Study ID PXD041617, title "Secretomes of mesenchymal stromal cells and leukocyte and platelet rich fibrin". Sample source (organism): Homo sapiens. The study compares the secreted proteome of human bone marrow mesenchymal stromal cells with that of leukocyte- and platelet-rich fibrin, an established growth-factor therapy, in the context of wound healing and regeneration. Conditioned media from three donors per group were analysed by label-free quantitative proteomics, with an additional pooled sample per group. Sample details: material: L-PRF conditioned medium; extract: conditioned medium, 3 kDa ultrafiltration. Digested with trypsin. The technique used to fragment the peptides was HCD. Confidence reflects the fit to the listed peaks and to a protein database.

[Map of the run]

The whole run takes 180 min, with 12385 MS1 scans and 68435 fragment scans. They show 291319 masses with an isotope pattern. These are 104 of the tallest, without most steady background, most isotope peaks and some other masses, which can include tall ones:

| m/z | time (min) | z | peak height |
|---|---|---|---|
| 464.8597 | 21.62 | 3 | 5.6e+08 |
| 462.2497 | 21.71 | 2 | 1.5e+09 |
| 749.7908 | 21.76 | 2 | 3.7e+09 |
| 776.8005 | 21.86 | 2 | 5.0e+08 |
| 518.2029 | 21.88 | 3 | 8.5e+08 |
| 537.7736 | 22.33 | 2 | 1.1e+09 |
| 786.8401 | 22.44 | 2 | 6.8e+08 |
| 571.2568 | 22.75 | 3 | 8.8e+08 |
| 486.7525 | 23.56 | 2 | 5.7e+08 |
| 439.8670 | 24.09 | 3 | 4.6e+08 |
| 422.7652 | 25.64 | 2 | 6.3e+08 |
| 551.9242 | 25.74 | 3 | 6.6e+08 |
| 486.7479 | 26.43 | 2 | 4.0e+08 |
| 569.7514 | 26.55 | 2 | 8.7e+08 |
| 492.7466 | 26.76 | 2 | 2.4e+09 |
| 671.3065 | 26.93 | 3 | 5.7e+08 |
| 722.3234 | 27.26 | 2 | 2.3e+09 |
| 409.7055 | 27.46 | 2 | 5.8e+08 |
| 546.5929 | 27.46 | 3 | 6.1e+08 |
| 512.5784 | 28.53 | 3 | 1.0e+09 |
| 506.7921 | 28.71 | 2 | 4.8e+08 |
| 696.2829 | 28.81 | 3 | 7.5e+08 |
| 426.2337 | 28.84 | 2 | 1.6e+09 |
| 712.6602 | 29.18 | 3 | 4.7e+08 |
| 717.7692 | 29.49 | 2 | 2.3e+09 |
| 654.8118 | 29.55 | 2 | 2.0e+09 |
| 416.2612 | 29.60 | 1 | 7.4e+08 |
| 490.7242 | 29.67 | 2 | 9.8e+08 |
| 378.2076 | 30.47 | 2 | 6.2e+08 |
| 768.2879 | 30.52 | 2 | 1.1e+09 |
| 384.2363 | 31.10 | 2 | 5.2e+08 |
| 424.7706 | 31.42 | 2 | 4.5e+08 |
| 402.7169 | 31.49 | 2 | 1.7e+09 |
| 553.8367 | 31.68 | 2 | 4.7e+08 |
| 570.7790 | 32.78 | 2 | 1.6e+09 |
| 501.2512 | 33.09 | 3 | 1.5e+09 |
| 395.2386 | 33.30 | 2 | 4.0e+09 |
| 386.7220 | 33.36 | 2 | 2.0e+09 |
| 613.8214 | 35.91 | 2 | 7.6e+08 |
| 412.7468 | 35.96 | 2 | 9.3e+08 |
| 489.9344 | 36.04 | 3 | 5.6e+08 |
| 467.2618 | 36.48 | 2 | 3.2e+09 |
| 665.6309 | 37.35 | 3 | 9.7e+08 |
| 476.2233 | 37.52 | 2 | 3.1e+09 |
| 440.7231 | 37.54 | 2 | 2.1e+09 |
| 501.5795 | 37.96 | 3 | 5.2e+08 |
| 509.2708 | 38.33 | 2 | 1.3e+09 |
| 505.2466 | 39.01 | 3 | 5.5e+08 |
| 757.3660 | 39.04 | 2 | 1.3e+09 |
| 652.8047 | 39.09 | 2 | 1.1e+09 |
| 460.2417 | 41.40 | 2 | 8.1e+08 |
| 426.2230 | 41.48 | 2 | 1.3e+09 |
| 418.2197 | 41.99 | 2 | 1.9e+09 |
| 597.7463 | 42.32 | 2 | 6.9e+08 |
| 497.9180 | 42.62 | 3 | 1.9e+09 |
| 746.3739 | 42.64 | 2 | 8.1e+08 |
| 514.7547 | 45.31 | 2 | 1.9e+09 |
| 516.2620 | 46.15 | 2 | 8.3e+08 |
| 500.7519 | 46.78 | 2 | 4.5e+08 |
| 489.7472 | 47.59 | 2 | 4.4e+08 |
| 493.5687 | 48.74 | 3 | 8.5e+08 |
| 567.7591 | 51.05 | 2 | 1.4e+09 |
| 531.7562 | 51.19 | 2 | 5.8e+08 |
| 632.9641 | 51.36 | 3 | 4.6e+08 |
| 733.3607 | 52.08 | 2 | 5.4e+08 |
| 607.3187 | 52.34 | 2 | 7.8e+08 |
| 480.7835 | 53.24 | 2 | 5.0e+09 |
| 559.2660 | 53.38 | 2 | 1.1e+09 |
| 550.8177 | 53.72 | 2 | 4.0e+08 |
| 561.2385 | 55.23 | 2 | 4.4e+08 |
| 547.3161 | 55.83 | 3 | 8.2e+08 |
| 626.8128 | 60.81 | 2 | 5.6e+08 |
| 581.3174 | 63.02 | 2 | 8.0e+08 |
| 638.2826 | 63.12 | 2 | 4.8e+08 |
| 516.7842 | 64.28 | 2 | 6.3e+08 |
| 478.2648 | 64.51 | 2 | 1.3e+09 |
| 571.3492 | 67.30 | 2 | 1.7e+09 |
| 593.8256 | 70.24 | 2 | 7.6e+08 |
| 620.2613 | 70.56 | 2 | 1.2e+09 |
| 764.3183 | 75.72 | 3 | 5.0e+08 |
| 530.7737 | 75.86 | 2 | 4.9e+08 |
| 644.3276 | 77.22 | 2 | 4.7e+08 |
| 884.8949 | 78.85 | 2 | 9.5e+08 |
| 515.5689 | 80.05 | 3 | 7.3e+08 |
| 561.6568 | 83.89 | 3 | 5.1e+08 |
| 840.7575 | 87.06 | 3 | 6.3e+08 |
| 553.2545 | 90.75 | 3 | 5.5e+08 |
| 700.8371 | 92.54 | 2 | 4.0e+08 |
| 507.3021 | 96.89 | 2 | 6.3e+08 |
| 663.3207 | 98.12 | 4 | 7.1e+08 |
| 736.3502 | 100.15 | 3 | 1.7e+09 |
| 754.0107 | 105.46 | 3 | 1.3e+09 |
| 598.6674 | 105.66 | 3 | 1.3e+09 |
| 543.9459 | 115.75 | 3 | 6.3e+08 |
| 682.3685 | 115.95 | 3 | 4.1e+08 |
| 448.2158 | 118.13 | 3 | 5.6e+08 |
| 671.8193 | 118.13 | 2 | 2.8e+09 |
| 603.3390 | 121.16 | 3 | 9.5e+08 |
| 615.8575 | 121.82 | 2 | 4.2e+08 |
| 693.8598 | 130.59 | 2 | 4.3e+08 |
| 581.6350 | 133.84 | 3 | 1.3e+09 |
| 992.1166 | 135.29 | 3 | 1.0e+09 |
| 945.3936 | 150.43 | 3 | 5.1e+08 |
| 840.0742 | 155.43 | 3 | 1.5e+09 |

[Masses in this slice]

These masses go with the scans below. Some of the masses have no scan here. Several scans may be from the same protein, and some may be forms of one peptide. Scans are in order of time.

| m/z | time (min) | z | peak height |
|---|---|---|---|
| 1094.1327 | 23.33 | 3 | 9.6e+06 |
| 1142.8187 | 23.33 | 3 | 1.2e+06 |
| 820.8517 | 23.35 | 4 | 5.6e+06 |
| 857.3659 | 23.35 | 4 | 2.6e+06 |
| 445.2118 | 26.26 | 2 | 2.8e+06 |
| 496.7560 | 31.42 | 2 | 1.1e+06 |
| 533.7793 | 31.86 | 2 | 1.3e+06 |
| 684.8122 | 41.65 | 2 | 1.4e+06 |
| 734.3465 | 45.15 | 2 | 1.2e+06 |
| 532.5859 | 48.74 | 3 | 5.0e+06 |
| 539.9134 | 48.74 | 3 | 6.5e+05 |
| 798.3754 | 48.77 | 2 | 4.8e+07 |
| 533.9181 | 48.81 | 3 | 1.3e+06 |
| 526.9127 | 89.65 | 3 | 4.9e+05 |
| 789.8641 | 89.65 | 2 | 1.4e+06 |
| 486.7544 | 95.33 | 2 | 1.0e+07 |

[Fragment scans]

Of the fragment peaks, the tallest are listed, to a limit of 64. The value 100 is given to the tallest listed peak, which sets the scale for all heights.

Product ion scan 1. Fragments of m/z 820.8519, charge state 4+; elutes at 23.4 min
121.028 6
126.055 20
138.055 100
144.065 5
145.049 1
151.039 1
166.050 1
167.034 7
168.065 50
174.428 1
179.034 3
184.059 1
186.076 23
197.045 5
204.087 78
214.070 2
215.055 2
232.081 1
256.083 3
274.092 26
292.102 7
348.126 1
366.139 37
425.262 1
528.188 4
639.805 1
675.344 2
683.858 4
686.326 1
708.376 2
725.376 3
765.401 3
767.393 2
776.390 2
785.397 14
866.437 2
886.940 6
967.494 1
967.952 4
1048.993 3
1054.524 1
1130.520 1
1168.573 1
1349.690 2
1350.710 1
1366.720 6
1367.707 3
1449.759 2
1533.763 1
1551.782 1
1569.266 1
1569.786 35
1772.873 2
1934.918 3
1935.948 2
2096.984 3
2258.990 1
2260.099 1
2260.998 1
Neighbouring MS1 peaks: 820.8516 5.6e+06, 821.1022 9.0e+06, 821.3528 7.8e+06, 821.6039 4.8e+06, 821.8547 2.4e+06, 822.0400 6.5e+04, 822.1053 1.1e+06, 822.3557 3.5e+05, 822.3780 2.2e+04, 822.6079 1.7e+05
Rank 1: VVN[+1913.6770]STTGPGEHLR
Estimated probability: 90%
Source protein: Thrombospondin-1 (THBS1, P07996)
Fragment annotation: [(138.055, "HexNAc fragment"), (144.065, "HexNAc fragment"), (168.065, "HexNAc-2H2O"), (186.076, "HexNAc-H2O"), (204.087, "HexNAc"), (274.092, "NeuAc-H2O"), (292.102, "NeuAc"), (366.139, "HexHexNAc"), (425.262, "y3"), (528.188, "Hex2HexNAc"), (683.858, "Y0++"), (708.376, "y6"), (765.401, "y7"), (785.397, "Y1++"), (866.437, "y8"), (886.940, "Y2++"), (967.494, "y9"), (967.952, "Y3++"), (1048.993, "Y4++"), (1054.524, "y10"), (1168.573, "y11"), (1366.720, "Y0"), (1569.786, "Y1"), (1772.873, "Y2"), (1934.918, "Y3"), (2096.984, "Y4")]

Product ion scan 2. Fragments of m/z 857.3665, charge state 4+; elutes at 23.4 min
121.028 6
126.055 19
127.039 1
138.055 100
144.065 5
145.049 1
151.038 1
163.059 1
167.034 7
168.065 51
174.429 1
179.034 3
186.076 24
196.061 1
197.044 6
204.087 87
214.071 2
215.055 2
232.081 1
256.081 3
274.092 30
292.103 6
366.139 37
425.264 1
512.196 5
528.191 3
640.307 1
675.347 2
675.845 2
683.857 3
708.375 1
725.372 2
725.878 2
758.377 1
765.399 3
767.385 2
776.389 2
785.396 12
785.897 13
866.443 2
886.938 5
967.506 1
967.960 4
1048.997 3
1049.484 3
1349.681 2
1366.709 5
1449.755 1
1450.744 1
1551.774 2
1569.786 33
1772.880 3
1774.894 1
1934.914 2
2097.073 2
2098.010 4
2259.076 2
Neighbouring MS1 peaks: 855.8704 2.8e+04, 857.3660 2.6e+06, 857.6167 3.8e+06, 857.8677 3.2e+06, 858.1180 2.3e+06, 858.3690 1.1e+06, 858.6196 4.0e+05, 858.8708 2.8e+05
Rank 1: VVN[+2059.7349]STTGPGEHLR
Estimated probability: 90%
Source protein: Thrombospondin-1 (THBS1, P07996)
Fragment annotation: [(138.055, "HexNAc fragment"), (144.065, "HexNAc fragment"), (168.065, "HexNAc-2H2O"), (186.076, "HexNAc-H2O"), (204.087, "HexNAc"), (274.092, "NeuAc-H2O"), (292.103, "NeuAc"), (366.139, "HexHexNAc"), (425.264, "y3"), (512.196, "HexHexNAcFuc"), (528.191, "Hex2HexNAc"), (640.307, "Y2+Fuc+++"), (683.857, "Y0++"), (708.375, "y6"), (765.399, "y7"), (785.396, "Y1++"), (785.897, "Y1++ M+1"), (866.443, "y8"), (886.938, "Y2++"), (967.506, "y9"), (967.960, "Y3++"), (1048.997, "Y4++"), (1366.709, "Y0"), (1569.786, "Y1"), (1772.880, "Y2"), (1934.914, "Y3")]

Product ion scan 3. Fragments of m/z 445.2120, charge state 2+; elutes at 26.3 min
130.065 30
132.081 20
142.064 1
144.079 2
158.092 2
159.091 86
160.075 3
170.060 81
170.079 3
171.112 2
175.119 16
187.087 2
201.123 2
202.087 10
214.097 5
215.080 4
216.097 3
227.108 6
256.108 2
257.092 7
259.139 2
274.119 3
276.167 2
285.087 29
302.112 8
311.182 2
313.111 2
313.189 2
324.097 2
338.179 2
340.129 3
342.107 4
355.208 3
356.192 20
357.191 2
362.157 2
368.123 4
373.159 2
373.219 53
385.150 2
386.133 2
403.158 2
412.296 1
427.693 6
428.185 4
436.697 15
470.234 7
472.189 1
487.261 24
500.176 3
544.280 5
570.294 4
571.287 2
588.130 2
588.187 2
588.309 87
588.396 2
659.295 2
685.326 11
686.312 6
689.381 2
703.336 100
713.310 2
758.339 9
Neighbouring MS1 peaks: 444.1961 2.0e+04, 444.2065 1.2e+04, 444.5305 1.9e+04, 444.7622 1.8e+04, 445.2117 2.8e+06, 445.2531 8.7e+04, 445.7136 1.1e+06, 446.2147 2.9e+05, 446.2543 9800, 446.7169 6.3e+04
Rank 1: WDTNPTR
Estimated probability: 99%
Source protein: Thrombospondin-1 (THBS1, P07996)
Fragment annotation: [(158.092, "y1-NH3"), (159.091, "imm(W)"), (175.119, "y1"), (216.097, "internal TN"), (259.139, "y2-NH3"), (274.119, "a2"), (276.167, "y2"), (302.112, "b2"), (355.208, "y3-H2O"), (356.192, "y3-NH3"), (373.219, "y3"), (385.150, "b3-H2O"), (403.158, "b3"), (436.697, "p-NH3++"), (470.234, "y4-NH3"), (487.261, "y4"), (500.176, "b4-NH3"), (570.294, "y5-H2O"), (571.287, "y5-NH3"), (588.309, "y5"), (685.326, "y6-H2O"), (686.312, "y6-NH3"), (703.336, "y6")]

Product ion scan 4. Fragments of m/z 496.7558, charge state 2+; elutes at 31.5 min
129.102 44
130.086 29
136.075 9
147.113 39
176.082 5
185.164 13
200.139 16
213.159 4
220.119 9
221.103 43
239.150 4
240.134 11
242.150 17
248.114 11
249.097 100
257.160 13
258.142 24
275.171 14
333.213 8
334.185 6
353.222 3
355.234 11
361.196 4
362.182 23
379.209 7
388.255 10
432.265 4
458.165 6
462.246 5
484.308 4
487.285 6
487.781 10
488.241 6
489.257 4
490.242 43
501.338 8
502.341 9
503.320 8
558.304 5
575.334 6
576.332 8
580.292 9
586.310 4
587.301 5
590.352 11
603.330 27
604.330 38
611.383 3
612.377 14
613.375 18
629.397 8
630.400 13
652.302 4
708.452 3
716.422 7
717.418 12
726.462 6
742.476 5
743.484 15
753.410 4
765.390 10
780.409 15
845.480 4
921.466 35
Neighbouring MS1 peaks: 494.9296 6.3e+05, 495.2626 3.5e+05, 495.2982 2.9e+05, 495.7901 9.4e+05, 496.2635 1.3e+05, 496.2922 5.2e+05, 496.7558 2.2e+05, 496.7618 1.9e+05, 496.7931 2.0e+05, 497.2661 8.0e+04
Rank 1: AQ[-17.0265]GYSGLSVK
Estimated probability: 70%
Source protein: Thrombospondin-1 (THBS1, P07996), if the peptide is right
Fragment annotation: [(129.102, "y1-H2O"), (130.086, "y1-NH3"), (136.075, "imm(Y)"), (147.113, "y1"), (333.213, "y3"), (488.241, "p-NH3++"), (503.320, "y5"), (590.352, "y6"), (753.410, "y7"), (921.466, "y9")]

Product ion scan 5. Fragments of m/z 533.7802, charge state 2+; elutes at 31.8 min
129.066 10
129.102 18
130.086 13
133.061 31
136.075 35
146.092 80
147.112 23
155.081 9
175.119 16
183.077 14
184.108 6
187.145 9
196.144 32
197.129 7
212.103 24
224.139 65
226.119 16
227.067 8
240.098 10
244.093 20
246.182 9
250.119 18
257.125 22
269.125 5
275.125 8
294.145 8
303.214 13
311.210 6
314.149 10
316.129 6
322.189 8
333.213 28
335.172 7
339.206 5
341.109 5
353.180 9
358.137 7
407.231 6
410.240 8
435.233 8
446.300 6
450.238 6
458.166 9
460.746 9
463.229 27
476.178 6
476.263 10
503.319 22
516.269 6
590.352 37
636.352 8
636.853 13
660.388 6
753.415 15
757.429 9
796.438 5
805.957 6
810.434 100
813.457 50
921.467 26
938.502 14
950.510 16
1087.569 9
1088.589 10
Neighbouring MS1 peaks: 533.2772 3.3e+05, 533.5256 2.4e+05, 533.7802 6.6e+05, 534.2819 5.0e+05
Rank 1: [+57.0215]-AQGYSGLSVK
Estimated probability: 85%
Source protein: Thrombospondin-1 (THBS1, P07996)
Fragment annotation: [(129.066, "b1"), (129.102, "y1-H2O"), (130.086, "y1-NH3"), (136.075, "imm(Y)"), (147.112, "y1"), (240.098, "b2-NH3"), (246.182, "y2"), (257.125, "b2"), (314.149, "b3"), (333.213, "y3"), (446.300, "y4"), (460.746, "y9-H2O++"), (503.319, "y5"), (590.352, "y6"), (753.415, "y7"), (810.434, "y8"), (921.467, "y9-NH3"), (938.502, "y9")]

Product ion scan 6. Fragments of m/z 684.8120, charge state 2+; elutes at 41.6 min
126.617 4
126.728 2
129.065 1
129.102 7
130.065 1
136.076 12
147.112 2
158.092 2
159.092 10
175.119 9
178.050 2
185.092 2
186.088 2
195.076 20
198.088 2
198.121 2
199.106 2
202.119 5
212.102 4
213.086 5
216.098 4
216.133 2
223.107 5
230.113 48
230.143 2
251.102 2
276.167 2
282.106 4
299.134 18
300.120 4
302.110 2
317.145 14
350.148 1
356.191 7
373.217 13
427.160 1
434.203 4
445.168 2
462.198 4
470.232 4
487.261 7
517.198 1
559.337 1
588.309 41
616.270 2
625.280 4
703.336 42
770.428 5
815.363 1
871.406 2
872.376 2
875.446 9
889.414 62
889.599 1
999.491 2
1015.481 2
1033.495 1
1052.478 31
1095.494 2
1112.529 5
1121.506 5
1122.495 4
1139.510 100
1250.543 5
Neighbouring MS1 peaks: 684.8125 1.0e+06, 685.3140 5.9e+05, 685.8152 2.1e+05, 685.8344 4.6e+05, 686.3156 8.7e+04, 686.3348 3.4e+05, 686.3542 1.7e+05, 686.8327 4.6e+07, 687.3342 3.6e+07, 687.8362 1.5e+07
Against scan 3, the neutral mass is about 479.20 Da heavier. Shared peaks include that scan's y1, y2, y3, y4, y5 and y6.
Rank 1: TQSYWDTNPTR
Estimated probability: 99%
Source protein: Thrombospondin-1 (THBS1, P07996)
Fragment annotation: [(136.076, "imm(Y)"), (158.092, "y1-NH3"), (159.092, "imm(W)"), (175.119, "y1"), (198.088, "internal QS-H2O"), (199.106, "internal PT"), (202.119, "a2"), (212.102, "b2-H2O"), (213.086, "b2-NH3"), (216.098, "internal QS"), (223.107, "internal SY-CO"), (230.113, "b2"), (251.102, "internal SY"), (276.167, "y2"), (299.134, "b3-H2O"), (300.120, "b3-NH3"), (317.145, "b3"), (350.148, "internal YW"), (356.191, "y3-NH3"), (373.217, "y3"), (462.198, "b4-H2O"), (470.232, "y4-NH3"), (487.261, "y4"), (588.309, "y5"), (625.280, "y10-H2O++"), (703.336, "y6"), (871.406, "y7-H2O"), (889.414, "y7"), (1052.478, "y8"), (1121.506, "y9-H2O"), (1139.510, "y9"), (1250.543, "y10-NH3")]

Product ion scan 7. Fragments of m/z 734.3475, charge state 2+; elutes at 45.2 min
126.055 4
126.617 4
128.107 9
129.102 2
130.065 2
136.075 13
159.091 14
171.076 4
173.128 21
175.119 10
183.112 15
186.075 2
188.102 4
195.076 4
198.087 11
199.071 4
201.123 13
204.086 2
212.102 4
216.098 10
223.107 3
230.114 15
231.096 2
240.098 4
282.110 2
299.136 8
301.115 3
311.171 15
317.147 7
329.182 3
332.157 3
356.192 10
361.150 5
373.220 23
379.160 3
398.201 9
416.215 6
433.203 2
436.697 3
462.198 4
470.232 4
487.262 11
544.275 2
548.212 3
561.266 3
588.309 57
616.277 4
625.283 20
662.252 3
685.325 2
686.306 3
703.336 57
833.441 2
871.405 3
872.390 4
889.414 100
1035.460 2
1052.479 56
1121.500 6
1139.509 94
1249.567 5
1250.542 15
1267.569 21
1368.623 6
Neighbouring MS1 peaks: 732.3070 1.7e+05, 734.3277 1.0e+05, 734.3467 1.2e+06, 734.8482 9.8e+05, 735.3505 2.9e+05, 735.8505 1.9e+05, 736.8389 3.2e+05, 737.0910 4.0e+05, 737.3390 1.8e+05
Compared with scan 6, the neutral mass is about 99.07 Da heavier. The peaks in common include that scan's y1, y3, y4, y5, y6, y7, y8 and y9. Moved by the same mass: that scan's b2 to 329.182 (b3 here), b3 to 416.215 (b4 here).
Rank 1: VTQSYWDTNPTR
Estimated probability: 99%
Source protein: Thrombospondin-1 (THBS1, P07996)
Fragment annotation: [(136.075, "imm(Y)"), (159.091, "imm(W)"), (173.128, "a2"), (175.119, "y1"), (183.112, "b2-H2O"), (188.102, "internal QS-CO"), (198.087, "internal QS-H2O"), (201.123, "b2"), (212.102, "internal NP"), (216.098, "internal QS"), (230.114, "internal TQ"), (299.136, "internal TQS-H2O"), (311.171, "b3-H2O"), (317.147, "internal TQS"), (329.182, "b3"), (356.192, "y3-NH3"), (361.150, "internal QSY-H2O"), (373.220, "y3"), (379.160, "internal QSY"), (398.201, "b4-H2O"), (416.215, "b4"), (436.697, "y7-NH3++"), (470.232, "y4-NH3"), (487.262, "y4"), (561.266, "b5-H2O"), (588.309, "y5"), (625.283, "y10-H2O++"), (685.325, "y6-H2O"), (686.306, "y6-NH3"), (703.336, "y6"), (871.405, "y7-H2O"), (872.390, "y7-NH3"), (889.414, "y7"), (1035.460, "y8-NH3"), (1052.479, "y8"), (1121.500, "y9-H2O"), (1139.509, "y9"), (1249.567, "y10-H2O"), (1250.542, "y10-NH3"), (1267.569, "y10"), (1368.623, "y11")]

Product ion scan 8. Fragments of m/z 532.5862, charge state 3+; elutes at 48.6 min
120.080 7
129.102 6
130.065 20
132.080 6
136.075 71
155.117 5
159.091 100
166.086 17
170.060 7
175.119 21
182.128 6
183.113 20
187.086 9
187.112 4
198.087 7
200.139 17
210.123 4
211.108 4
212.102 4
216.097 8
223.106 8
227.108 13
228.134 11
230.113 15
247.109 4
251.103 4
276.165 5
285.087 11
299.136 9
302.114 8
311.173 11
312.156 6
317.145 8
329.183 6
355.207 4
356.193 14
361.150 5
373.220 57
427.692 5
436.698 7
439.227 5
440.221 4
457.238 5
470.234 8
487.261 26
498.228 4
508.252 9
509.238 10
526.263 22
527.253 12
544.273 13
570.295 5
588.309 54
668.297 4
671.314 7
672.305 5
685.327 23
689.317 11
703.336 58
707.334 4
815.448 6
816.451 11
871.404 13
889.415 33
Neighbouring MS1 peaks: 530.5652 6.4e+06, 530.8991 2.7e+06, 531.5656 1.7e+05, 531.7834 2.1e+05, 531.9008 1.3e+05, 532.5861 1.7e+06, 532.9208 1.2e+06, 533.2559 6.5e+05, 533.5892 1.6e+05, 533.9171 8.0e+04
Compared with scan 7, this peptide measures about 128.06 Da heavier. Recurring here: that scan's y1, y3, y4, y5, y6 and y7. Moved by the same mass: scan 7's b2 to 329.183 (b3 here), b3 to 457.238 (b4 here), b4 to 544.273 (b5 here).
Rank 1: QVTQSYWDTNPTR
Estimated probability: 99%
Source protein: Thrombospondin-1 (THBS1, P07996)
Fragment annotation: [(136.075, "imm(Y)"), (159.091, "imm(W)"), (175.119, "y1"), (187.112, "y3++"), (198.087, "internal QS-H2O"), (200.139, "a2"), (210.123, "b2-H2O"), (211.108, "b2-NH3"), (212.102, "internal NP"), (216.097, "internal QS"), (223.106, "internal SY-CO"), (228.134, "b2"), (230.113, "internal TQ"), (251.103, "internal SY"), (276.165, "y2"), (299.136, "internal TQS-H2O"), (302.114, "internal WD"), (311.173, "b3-H2O"), (312.156, "b3-NH3"), (317.145, "internal TQS"), (329.183, "b3"), (355.207, "y3-H2O"), (356.193, "y3-NH3"), (373.220, "y3"), (436.698, "y7-NH3++"), (439.227, "b4-H2O"), (457.238, "b4"), (470.234, "y4-NH3"), (487.261, "y4"), (526.263, "b5-H2O"), (544.273, "b5"), (570.295, "y5-H2O"), (588.309, "y5"), (685.327, "y6-H2O"), (689.317, "b6-H2O"), (703.336, "y6"), (707.334, "b6"), (871.404, "y7-H2O"), (889.415, "y7")]

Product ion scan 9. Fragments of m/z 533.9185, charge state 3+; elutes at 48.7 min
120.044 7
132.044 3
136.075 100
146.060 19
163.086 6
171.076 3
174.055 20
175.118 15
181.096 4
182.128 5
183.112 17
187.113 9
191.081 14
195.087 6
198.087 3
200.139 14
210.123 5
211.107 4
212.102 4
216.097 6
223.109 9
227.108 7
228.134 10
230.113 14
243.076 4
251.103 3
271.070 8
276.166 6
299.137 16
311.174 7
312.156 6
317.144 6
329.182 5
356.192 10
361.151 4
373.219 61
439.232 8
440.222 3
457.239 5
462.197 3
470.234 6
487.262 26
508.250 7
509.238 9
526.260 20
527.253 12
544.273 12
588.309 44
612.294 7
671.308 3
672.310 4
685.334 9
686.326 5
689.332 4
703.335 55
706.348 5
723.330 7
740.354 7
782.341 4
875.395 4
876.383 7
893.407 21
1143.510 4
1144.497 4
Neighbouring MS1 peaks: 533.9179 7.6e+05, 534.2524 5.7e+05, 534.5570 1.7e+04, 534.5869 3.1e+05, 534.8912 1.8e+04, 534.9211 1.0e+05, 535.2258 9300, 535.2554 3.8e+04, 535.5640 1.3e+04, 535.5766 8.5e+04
Against scan 8, the neutral mass is about 4.00 Da heavier. Recurring here: that scan's b5, y1, y2, y3, y3++, y4, y5 and y6. Moved by the same mass: scan 8's y7 to 893.407.
Rank 1: QVTQSYW[+3.9949]DTNPTR
Estimated probability: 90%
Source protein: Thrombospondin-1 (THBS1, P07996)
Fragment annotation: [(136.075, "imm(Y)"), (175.118, "y1"), (187.113, "y3++"), (198.087, "internal QS-H2O"), (200.139, "a2"), (210.123, "b2-H2O"), (211.107, "b2-NH3"), (212.102, "internal NP"), (216.097, "internal QS"), (223.109, "internal SY-CO"), (228.134, "b2"), (230.113, "internal TQ"), (251.103, "internal SY"), (276.166, "y2"), (311.174, "b3-H2O"), (312.156, "b3-NH3"), (317.144, "internal TQS"), (329.182, "b3"), (356.192, "y3-NH3"), (373.219, "y3"), (439.232, "b4-H2O"), (457.239, "b4"), (470.234, "y4-NH3"), (487.262, "y4"), (526.260, "b5-H2O"), (544.273, "b5"), (588.309, "y5"), (703.335, "y6"), (875.395, "y7-H2O"), (876.383, "y7-NH3"), (893.407, "y7"), (1143.510, "y9")]

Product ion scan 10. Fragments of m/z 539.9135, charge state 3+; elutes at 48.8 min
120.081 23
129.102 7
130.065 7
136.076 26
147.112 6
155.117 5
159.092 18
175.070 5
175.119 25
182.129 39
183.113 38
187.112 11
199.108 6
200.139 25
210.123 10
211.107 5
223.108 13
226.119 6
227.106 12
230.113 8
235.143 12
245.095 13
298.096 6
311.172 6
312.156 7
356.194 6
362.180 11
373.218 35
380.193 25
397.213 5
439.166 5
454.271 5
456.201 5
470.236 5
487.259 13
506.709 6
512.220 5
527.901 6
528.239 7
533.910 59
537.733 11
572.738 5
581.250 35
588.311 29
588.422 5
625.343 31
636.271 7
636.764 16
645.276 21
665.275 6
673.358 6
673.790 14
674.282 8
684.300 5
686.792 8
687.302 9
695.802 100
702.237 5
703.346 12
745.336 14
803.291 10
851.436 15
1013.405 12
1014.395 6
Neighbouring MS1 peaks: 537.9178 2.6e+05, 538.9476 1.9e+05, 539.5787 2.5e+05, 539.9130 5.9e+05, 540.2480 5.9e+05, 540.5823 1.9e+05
Compared with scan 8, the neutral mass is about 21.98 Da heavier. Shared peaks include scan 8's y1, y3, y3++, y4 and y5.
Rank 1: QVTQSYWDTNPTR plus a sodium ion in place of a proton (+21.982 Da), site not determined
Estimated probability: 90%
Source protein: Thrombospondin-1 (THBS1, P07996)
Fragment annotation: [(136.076, "imm(Y)"), (159.092, "imm(W)"), (175.119, "y1"), (187.112, "y3++"), (199.108, "internal PT"), (200.139, "a2"), (210.123, "b2-H2O"), (211.107, "b2-NH3"), (230.113, "internal TQ"), (311.172, "b3-H2O"), (312.156, "b3-NH3"), (356.194, "y3-NH3"), (373.218, "y3"), (456.201, "y7++"), (470.236, "y4-NH3"), (487.259, "y4"), (533.910, "p-H2O+++"), (537.733, "y8++"), (572.738, "y9-NH3++"), (581.250, "y9++"), (588.311, "y5"), (636.271, "y10-H2O++"), (636.764, "y10-NH3++"), (645.276, "y10++"), (686.792, "y11-H2O++"), (695.802, "y11++"), (745.336, "y12++"), (1013.405, "b8-NH3")]

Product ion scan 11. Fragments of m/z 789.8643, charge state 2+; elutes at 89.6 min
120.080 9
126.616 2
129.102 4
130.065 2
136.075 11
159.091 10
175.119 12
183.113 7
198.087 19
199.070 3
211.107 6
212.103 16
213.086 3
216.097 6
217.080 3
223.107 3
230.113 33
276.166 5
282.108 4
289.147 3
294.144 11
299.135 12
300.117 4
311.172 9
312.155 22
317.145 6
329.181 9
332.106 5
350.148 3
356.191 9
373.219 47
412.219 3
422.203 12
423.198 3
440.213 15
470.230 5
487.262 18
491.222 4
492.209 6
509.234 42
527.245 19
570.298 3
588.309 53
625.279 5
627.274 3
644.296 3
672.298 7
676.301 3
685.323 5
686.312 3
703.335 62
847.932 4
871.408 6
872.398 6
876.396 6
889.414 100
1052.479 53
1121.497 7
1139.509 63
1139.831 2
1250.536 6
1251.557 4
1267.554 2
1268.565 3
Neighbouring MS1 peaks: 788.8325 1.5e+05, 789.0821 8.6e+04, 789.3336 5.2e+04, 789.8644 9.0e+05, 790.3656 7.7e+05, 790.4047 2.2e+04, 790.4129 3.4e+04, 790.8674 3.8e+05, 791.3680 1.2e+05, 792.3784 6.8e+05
Against scan 8, this peptide measures about 17.02 Da lighter. The peaks in common include that scan's y1, y2, y3, y4, y5, y6 and y7. Shifted by that mass: that scan's b2 to 211.107, b3 to 312.155, b4 to 440.213, b5 to 527.245.
Rank 1: [-17.0265]-QVTQSYWDTNPTR
Estimated probability: 99%
Source protein: Thrombospondin-1 (THBS1, P07996)
Fragment annotation: [(136.075, "imm(Y)"), (159.091, "imm(W)"), (175.119, "y1"), (183.113, "a2"), (198.087, "internal QS-H2O"), (199.070, "internal DT-H2O"), (211.107, "b2"), (212.103, "internal NP"), (216.097, "internal QS"), (217.080, "internal DT"), (230.113, "internal TQ"), (276.166, "y2"), (294.144, "b3-H2O"), (299.135, "internal TQS-H2O"), (311.172, "internal VTQ-H2O"), (312.155, "b3"), (317.145, "internal TQS"), (329.181, "internal VTQ"), (350.148, "internal YW"), (356.191, "y3-NH3"), (373.219, "y3"), (412.219, "a4"), (422.203, "b4-H2O"), (440.213, "b4"), (470.230, "y4-NH3"), (487.262, "y4"), (509.234, "b5-H2O"), (527.245, "b5"), (570.298, "y5-H2O"), (588.309, "y5"), (625.279, "y10-H2O++"), (672.298, "b6-H2O"), (676.301, "y11-NH3++"), (685.323, "y6-H2O"), (686.312, "y6-NH3"), (703.335, "y6"), (871.408, "y7-H2O"), (889.414, "y7"), (1052.479, "y8"), (1121.497, "y9-H2O"), (1139.509, "y9"), (1250.536, "y10-NH3")]

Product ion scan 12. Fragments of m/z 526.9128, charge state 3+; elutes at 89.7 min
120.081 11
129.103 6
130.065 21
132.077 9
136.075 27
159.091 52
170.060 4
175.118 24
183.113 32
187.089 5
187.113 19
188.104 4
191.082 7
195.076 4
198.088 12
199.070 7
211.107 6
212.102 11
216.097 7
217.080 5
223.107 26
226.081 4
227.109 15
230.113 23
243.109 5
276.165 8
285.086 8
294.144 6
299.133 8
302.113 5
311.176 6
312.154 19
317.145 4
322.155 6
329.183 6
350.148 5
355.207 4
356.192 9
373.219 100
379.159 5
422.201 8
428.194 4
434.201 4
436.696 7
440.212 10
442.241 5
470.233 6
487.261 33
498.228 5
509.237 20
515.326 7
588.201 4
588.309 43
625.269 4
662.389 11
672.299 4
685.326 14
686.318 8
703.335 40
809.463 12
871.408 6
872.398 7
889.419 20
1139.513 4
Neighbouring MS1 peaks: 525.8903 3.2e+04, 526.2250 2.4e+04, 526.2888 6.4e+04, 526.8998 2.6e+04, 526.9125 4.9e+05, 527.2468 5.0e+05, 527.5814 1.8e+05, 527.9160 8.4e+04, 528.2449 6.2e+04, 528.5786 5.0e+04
The same neutral mass as scan 11, at another charge and at about the same time. Shared peaks include that scan's y1, y2, y3, y4, y5, y6, y7 and y9.
Rank 1: [-17.0265]-QVTQSYWDTNPTR
Estimated probability: 99%
Source protein: Thrombospondin-1 (THBS1, P07996)
Fragment annotation: [(136.075, "imm(Y)"), (159.091, "imm(W)"), (175.118, "y1"), (183.113, "a2"), (187.113, "y3++"), (188.104, "internal QS-CO"), (198.088, "internal QS-H2O"), (199.070, "internal DT-H2O"), (211.107, "b2"), (212.102, "internal NP"), (216.097, "internal QS"), (217.080, "internal DT"), (230.113, "internal TQ"), (276.165, "y2"), (294.144, "b3-H2O"), (299.133, "internal TQS-H2O"), (302.113, "internal WD"), (312.154, "b3"), (317.145, "internal TQS"), (322.155, "internal YW-CO"), (329.183, "internal VTQ"), (350.148, "internal YW"), (355.207, "y3-H2O"), (356.192, "y3-NH3"), (373.219, "y3"), (379.159, "internal QSY"), (422.201, "b4-H2O"), (436.696, "y7-NH3++"), (440.212, "b4"), (470.233, "y4-NH3"), (487.261, "y4"), (509.237, "b5-H2O"), (588.309, "y5"), (672.299, "b6-H2O"), (685.326, "y6-H2O"), (703.335, "y6"), (871.408, "y7-H2O"), (889.419, "y7"), (1139.513, "y9")]

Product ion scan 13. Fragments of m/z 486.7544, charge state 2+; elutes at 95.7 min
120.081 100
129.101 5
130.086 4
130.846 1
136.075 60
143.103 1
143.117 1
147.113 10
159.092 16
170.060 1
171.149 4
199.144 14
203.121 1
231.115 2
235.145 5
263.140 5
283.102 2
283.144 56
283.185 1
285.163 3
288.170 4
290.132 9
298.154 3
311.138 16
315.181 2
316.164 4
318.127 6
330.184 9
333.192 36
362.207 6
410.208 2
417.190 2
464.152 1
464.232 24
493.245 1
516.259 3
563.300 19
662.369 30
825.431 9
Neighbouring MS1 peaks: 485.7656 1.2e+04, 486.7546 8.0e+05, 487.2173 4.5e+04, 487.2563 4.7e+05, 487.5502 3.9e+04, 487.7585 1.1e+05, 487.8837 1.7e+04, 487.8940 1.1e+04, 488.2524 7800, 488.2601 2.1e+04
Rank 1: FYVVMWK
Estimated probability: 99%
Source protein: Thrombospondin-1 (THBS1, P07996) (or a close relative)
Fragment annotation: [(120.081, "imm(F)"), (129.101, "y1-H2O"), (130.086, "y1-NH3"), (136.075, "imm(Y)"), (147.113, "y1"), (159.092, "imm(W)"), (171.149, "internal VV-CO"), (199.144, "internal VV"), (203.121, "internal VM-CO"), (231.115, "internal VM"), (235.145, "internal YV-CO"), (263.140, "internal YV"), (283.144, "a2"), (290.132, "internal MW-CO"), (311.138, "b2"), (315.181, "y2-H2O"), (316.164, "y2-NH3"), (318.127, "internal MW"), (330.184, "internal VVM"), (333.192, "y2"), (362.207, "internal YVV"), (410.208, "b3"), (464.232, "y3"), (493.245, "internal YVVM"), (516.259, "internal VVMW"), (563.300, "y4"), (662.369, "y5"), (825.431, "y6")]

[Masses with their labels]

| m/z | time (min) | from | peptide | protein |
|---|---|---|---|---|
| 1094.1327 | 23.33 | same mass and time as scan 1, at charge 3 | VVN[+1913.6770]STTGPGEHLR | THBS1 |
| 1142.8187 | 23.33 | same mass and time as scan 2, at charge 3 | VVN[+2059.7349]STTGPGEHLR | THBS1 |
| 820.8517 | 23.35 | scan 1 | VVN[+1913.6770]STTGPGEHLR | THBS1 |
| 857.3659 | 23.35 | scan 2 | VVN[+2059.7349]STTGPGEHLR | THBS1 |
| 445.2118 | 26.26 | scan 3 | WDTNPTR | THBS1 |
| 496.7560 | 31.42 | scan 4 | AQ[-17.0265]GYSGLSVK (uncertain) | THBS1, if the peptide is right |
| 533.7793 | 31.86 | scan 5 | [+57.0215]-AQGYSGLSVK | THBS1 |
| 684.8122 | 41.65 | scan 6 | TQSYWDTNPTR | THBS1 |
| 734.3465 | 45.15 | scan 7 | VTQSYWDTNPTR | THBS1 |
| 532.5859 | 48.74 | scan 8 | QVTQSYWDTNPTR | THBS1 |
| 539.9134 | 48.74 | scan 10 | QVTQSYWDTNPTR and a sodium ion in place of a proton (+21.982 Da), position not fixed by the fragments | THBS1 |
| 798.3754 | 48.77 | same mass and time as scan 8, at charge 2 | QVTQSYWDTNPTR | THBS1 |
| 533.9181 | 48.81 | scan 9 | QVTQSYW[+3.9949]DTNPTR | THBS1 |
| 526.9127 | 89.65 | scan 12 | [-17.0265]-QVTQSYWDTNPTR | THBS1 |
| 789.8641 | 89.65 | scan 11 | [-17.0265]-QVTQSYWDTNPTR | THBS1 |
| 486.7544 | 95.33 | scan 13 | FYVVMWK | THBS1 (or a close relative) |

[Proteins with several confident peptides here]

- Scans 1, 2, 3, 5, 6, 7, 8, 9, 10, 11, 12 and 13: 7 peptides of Thrombospondin-1 (THBS1, P07996). These scans cover residues 1035-1077 of its 1170 residues. 1 of the peptides could also come from a close relative. Scan 4 may belong here too.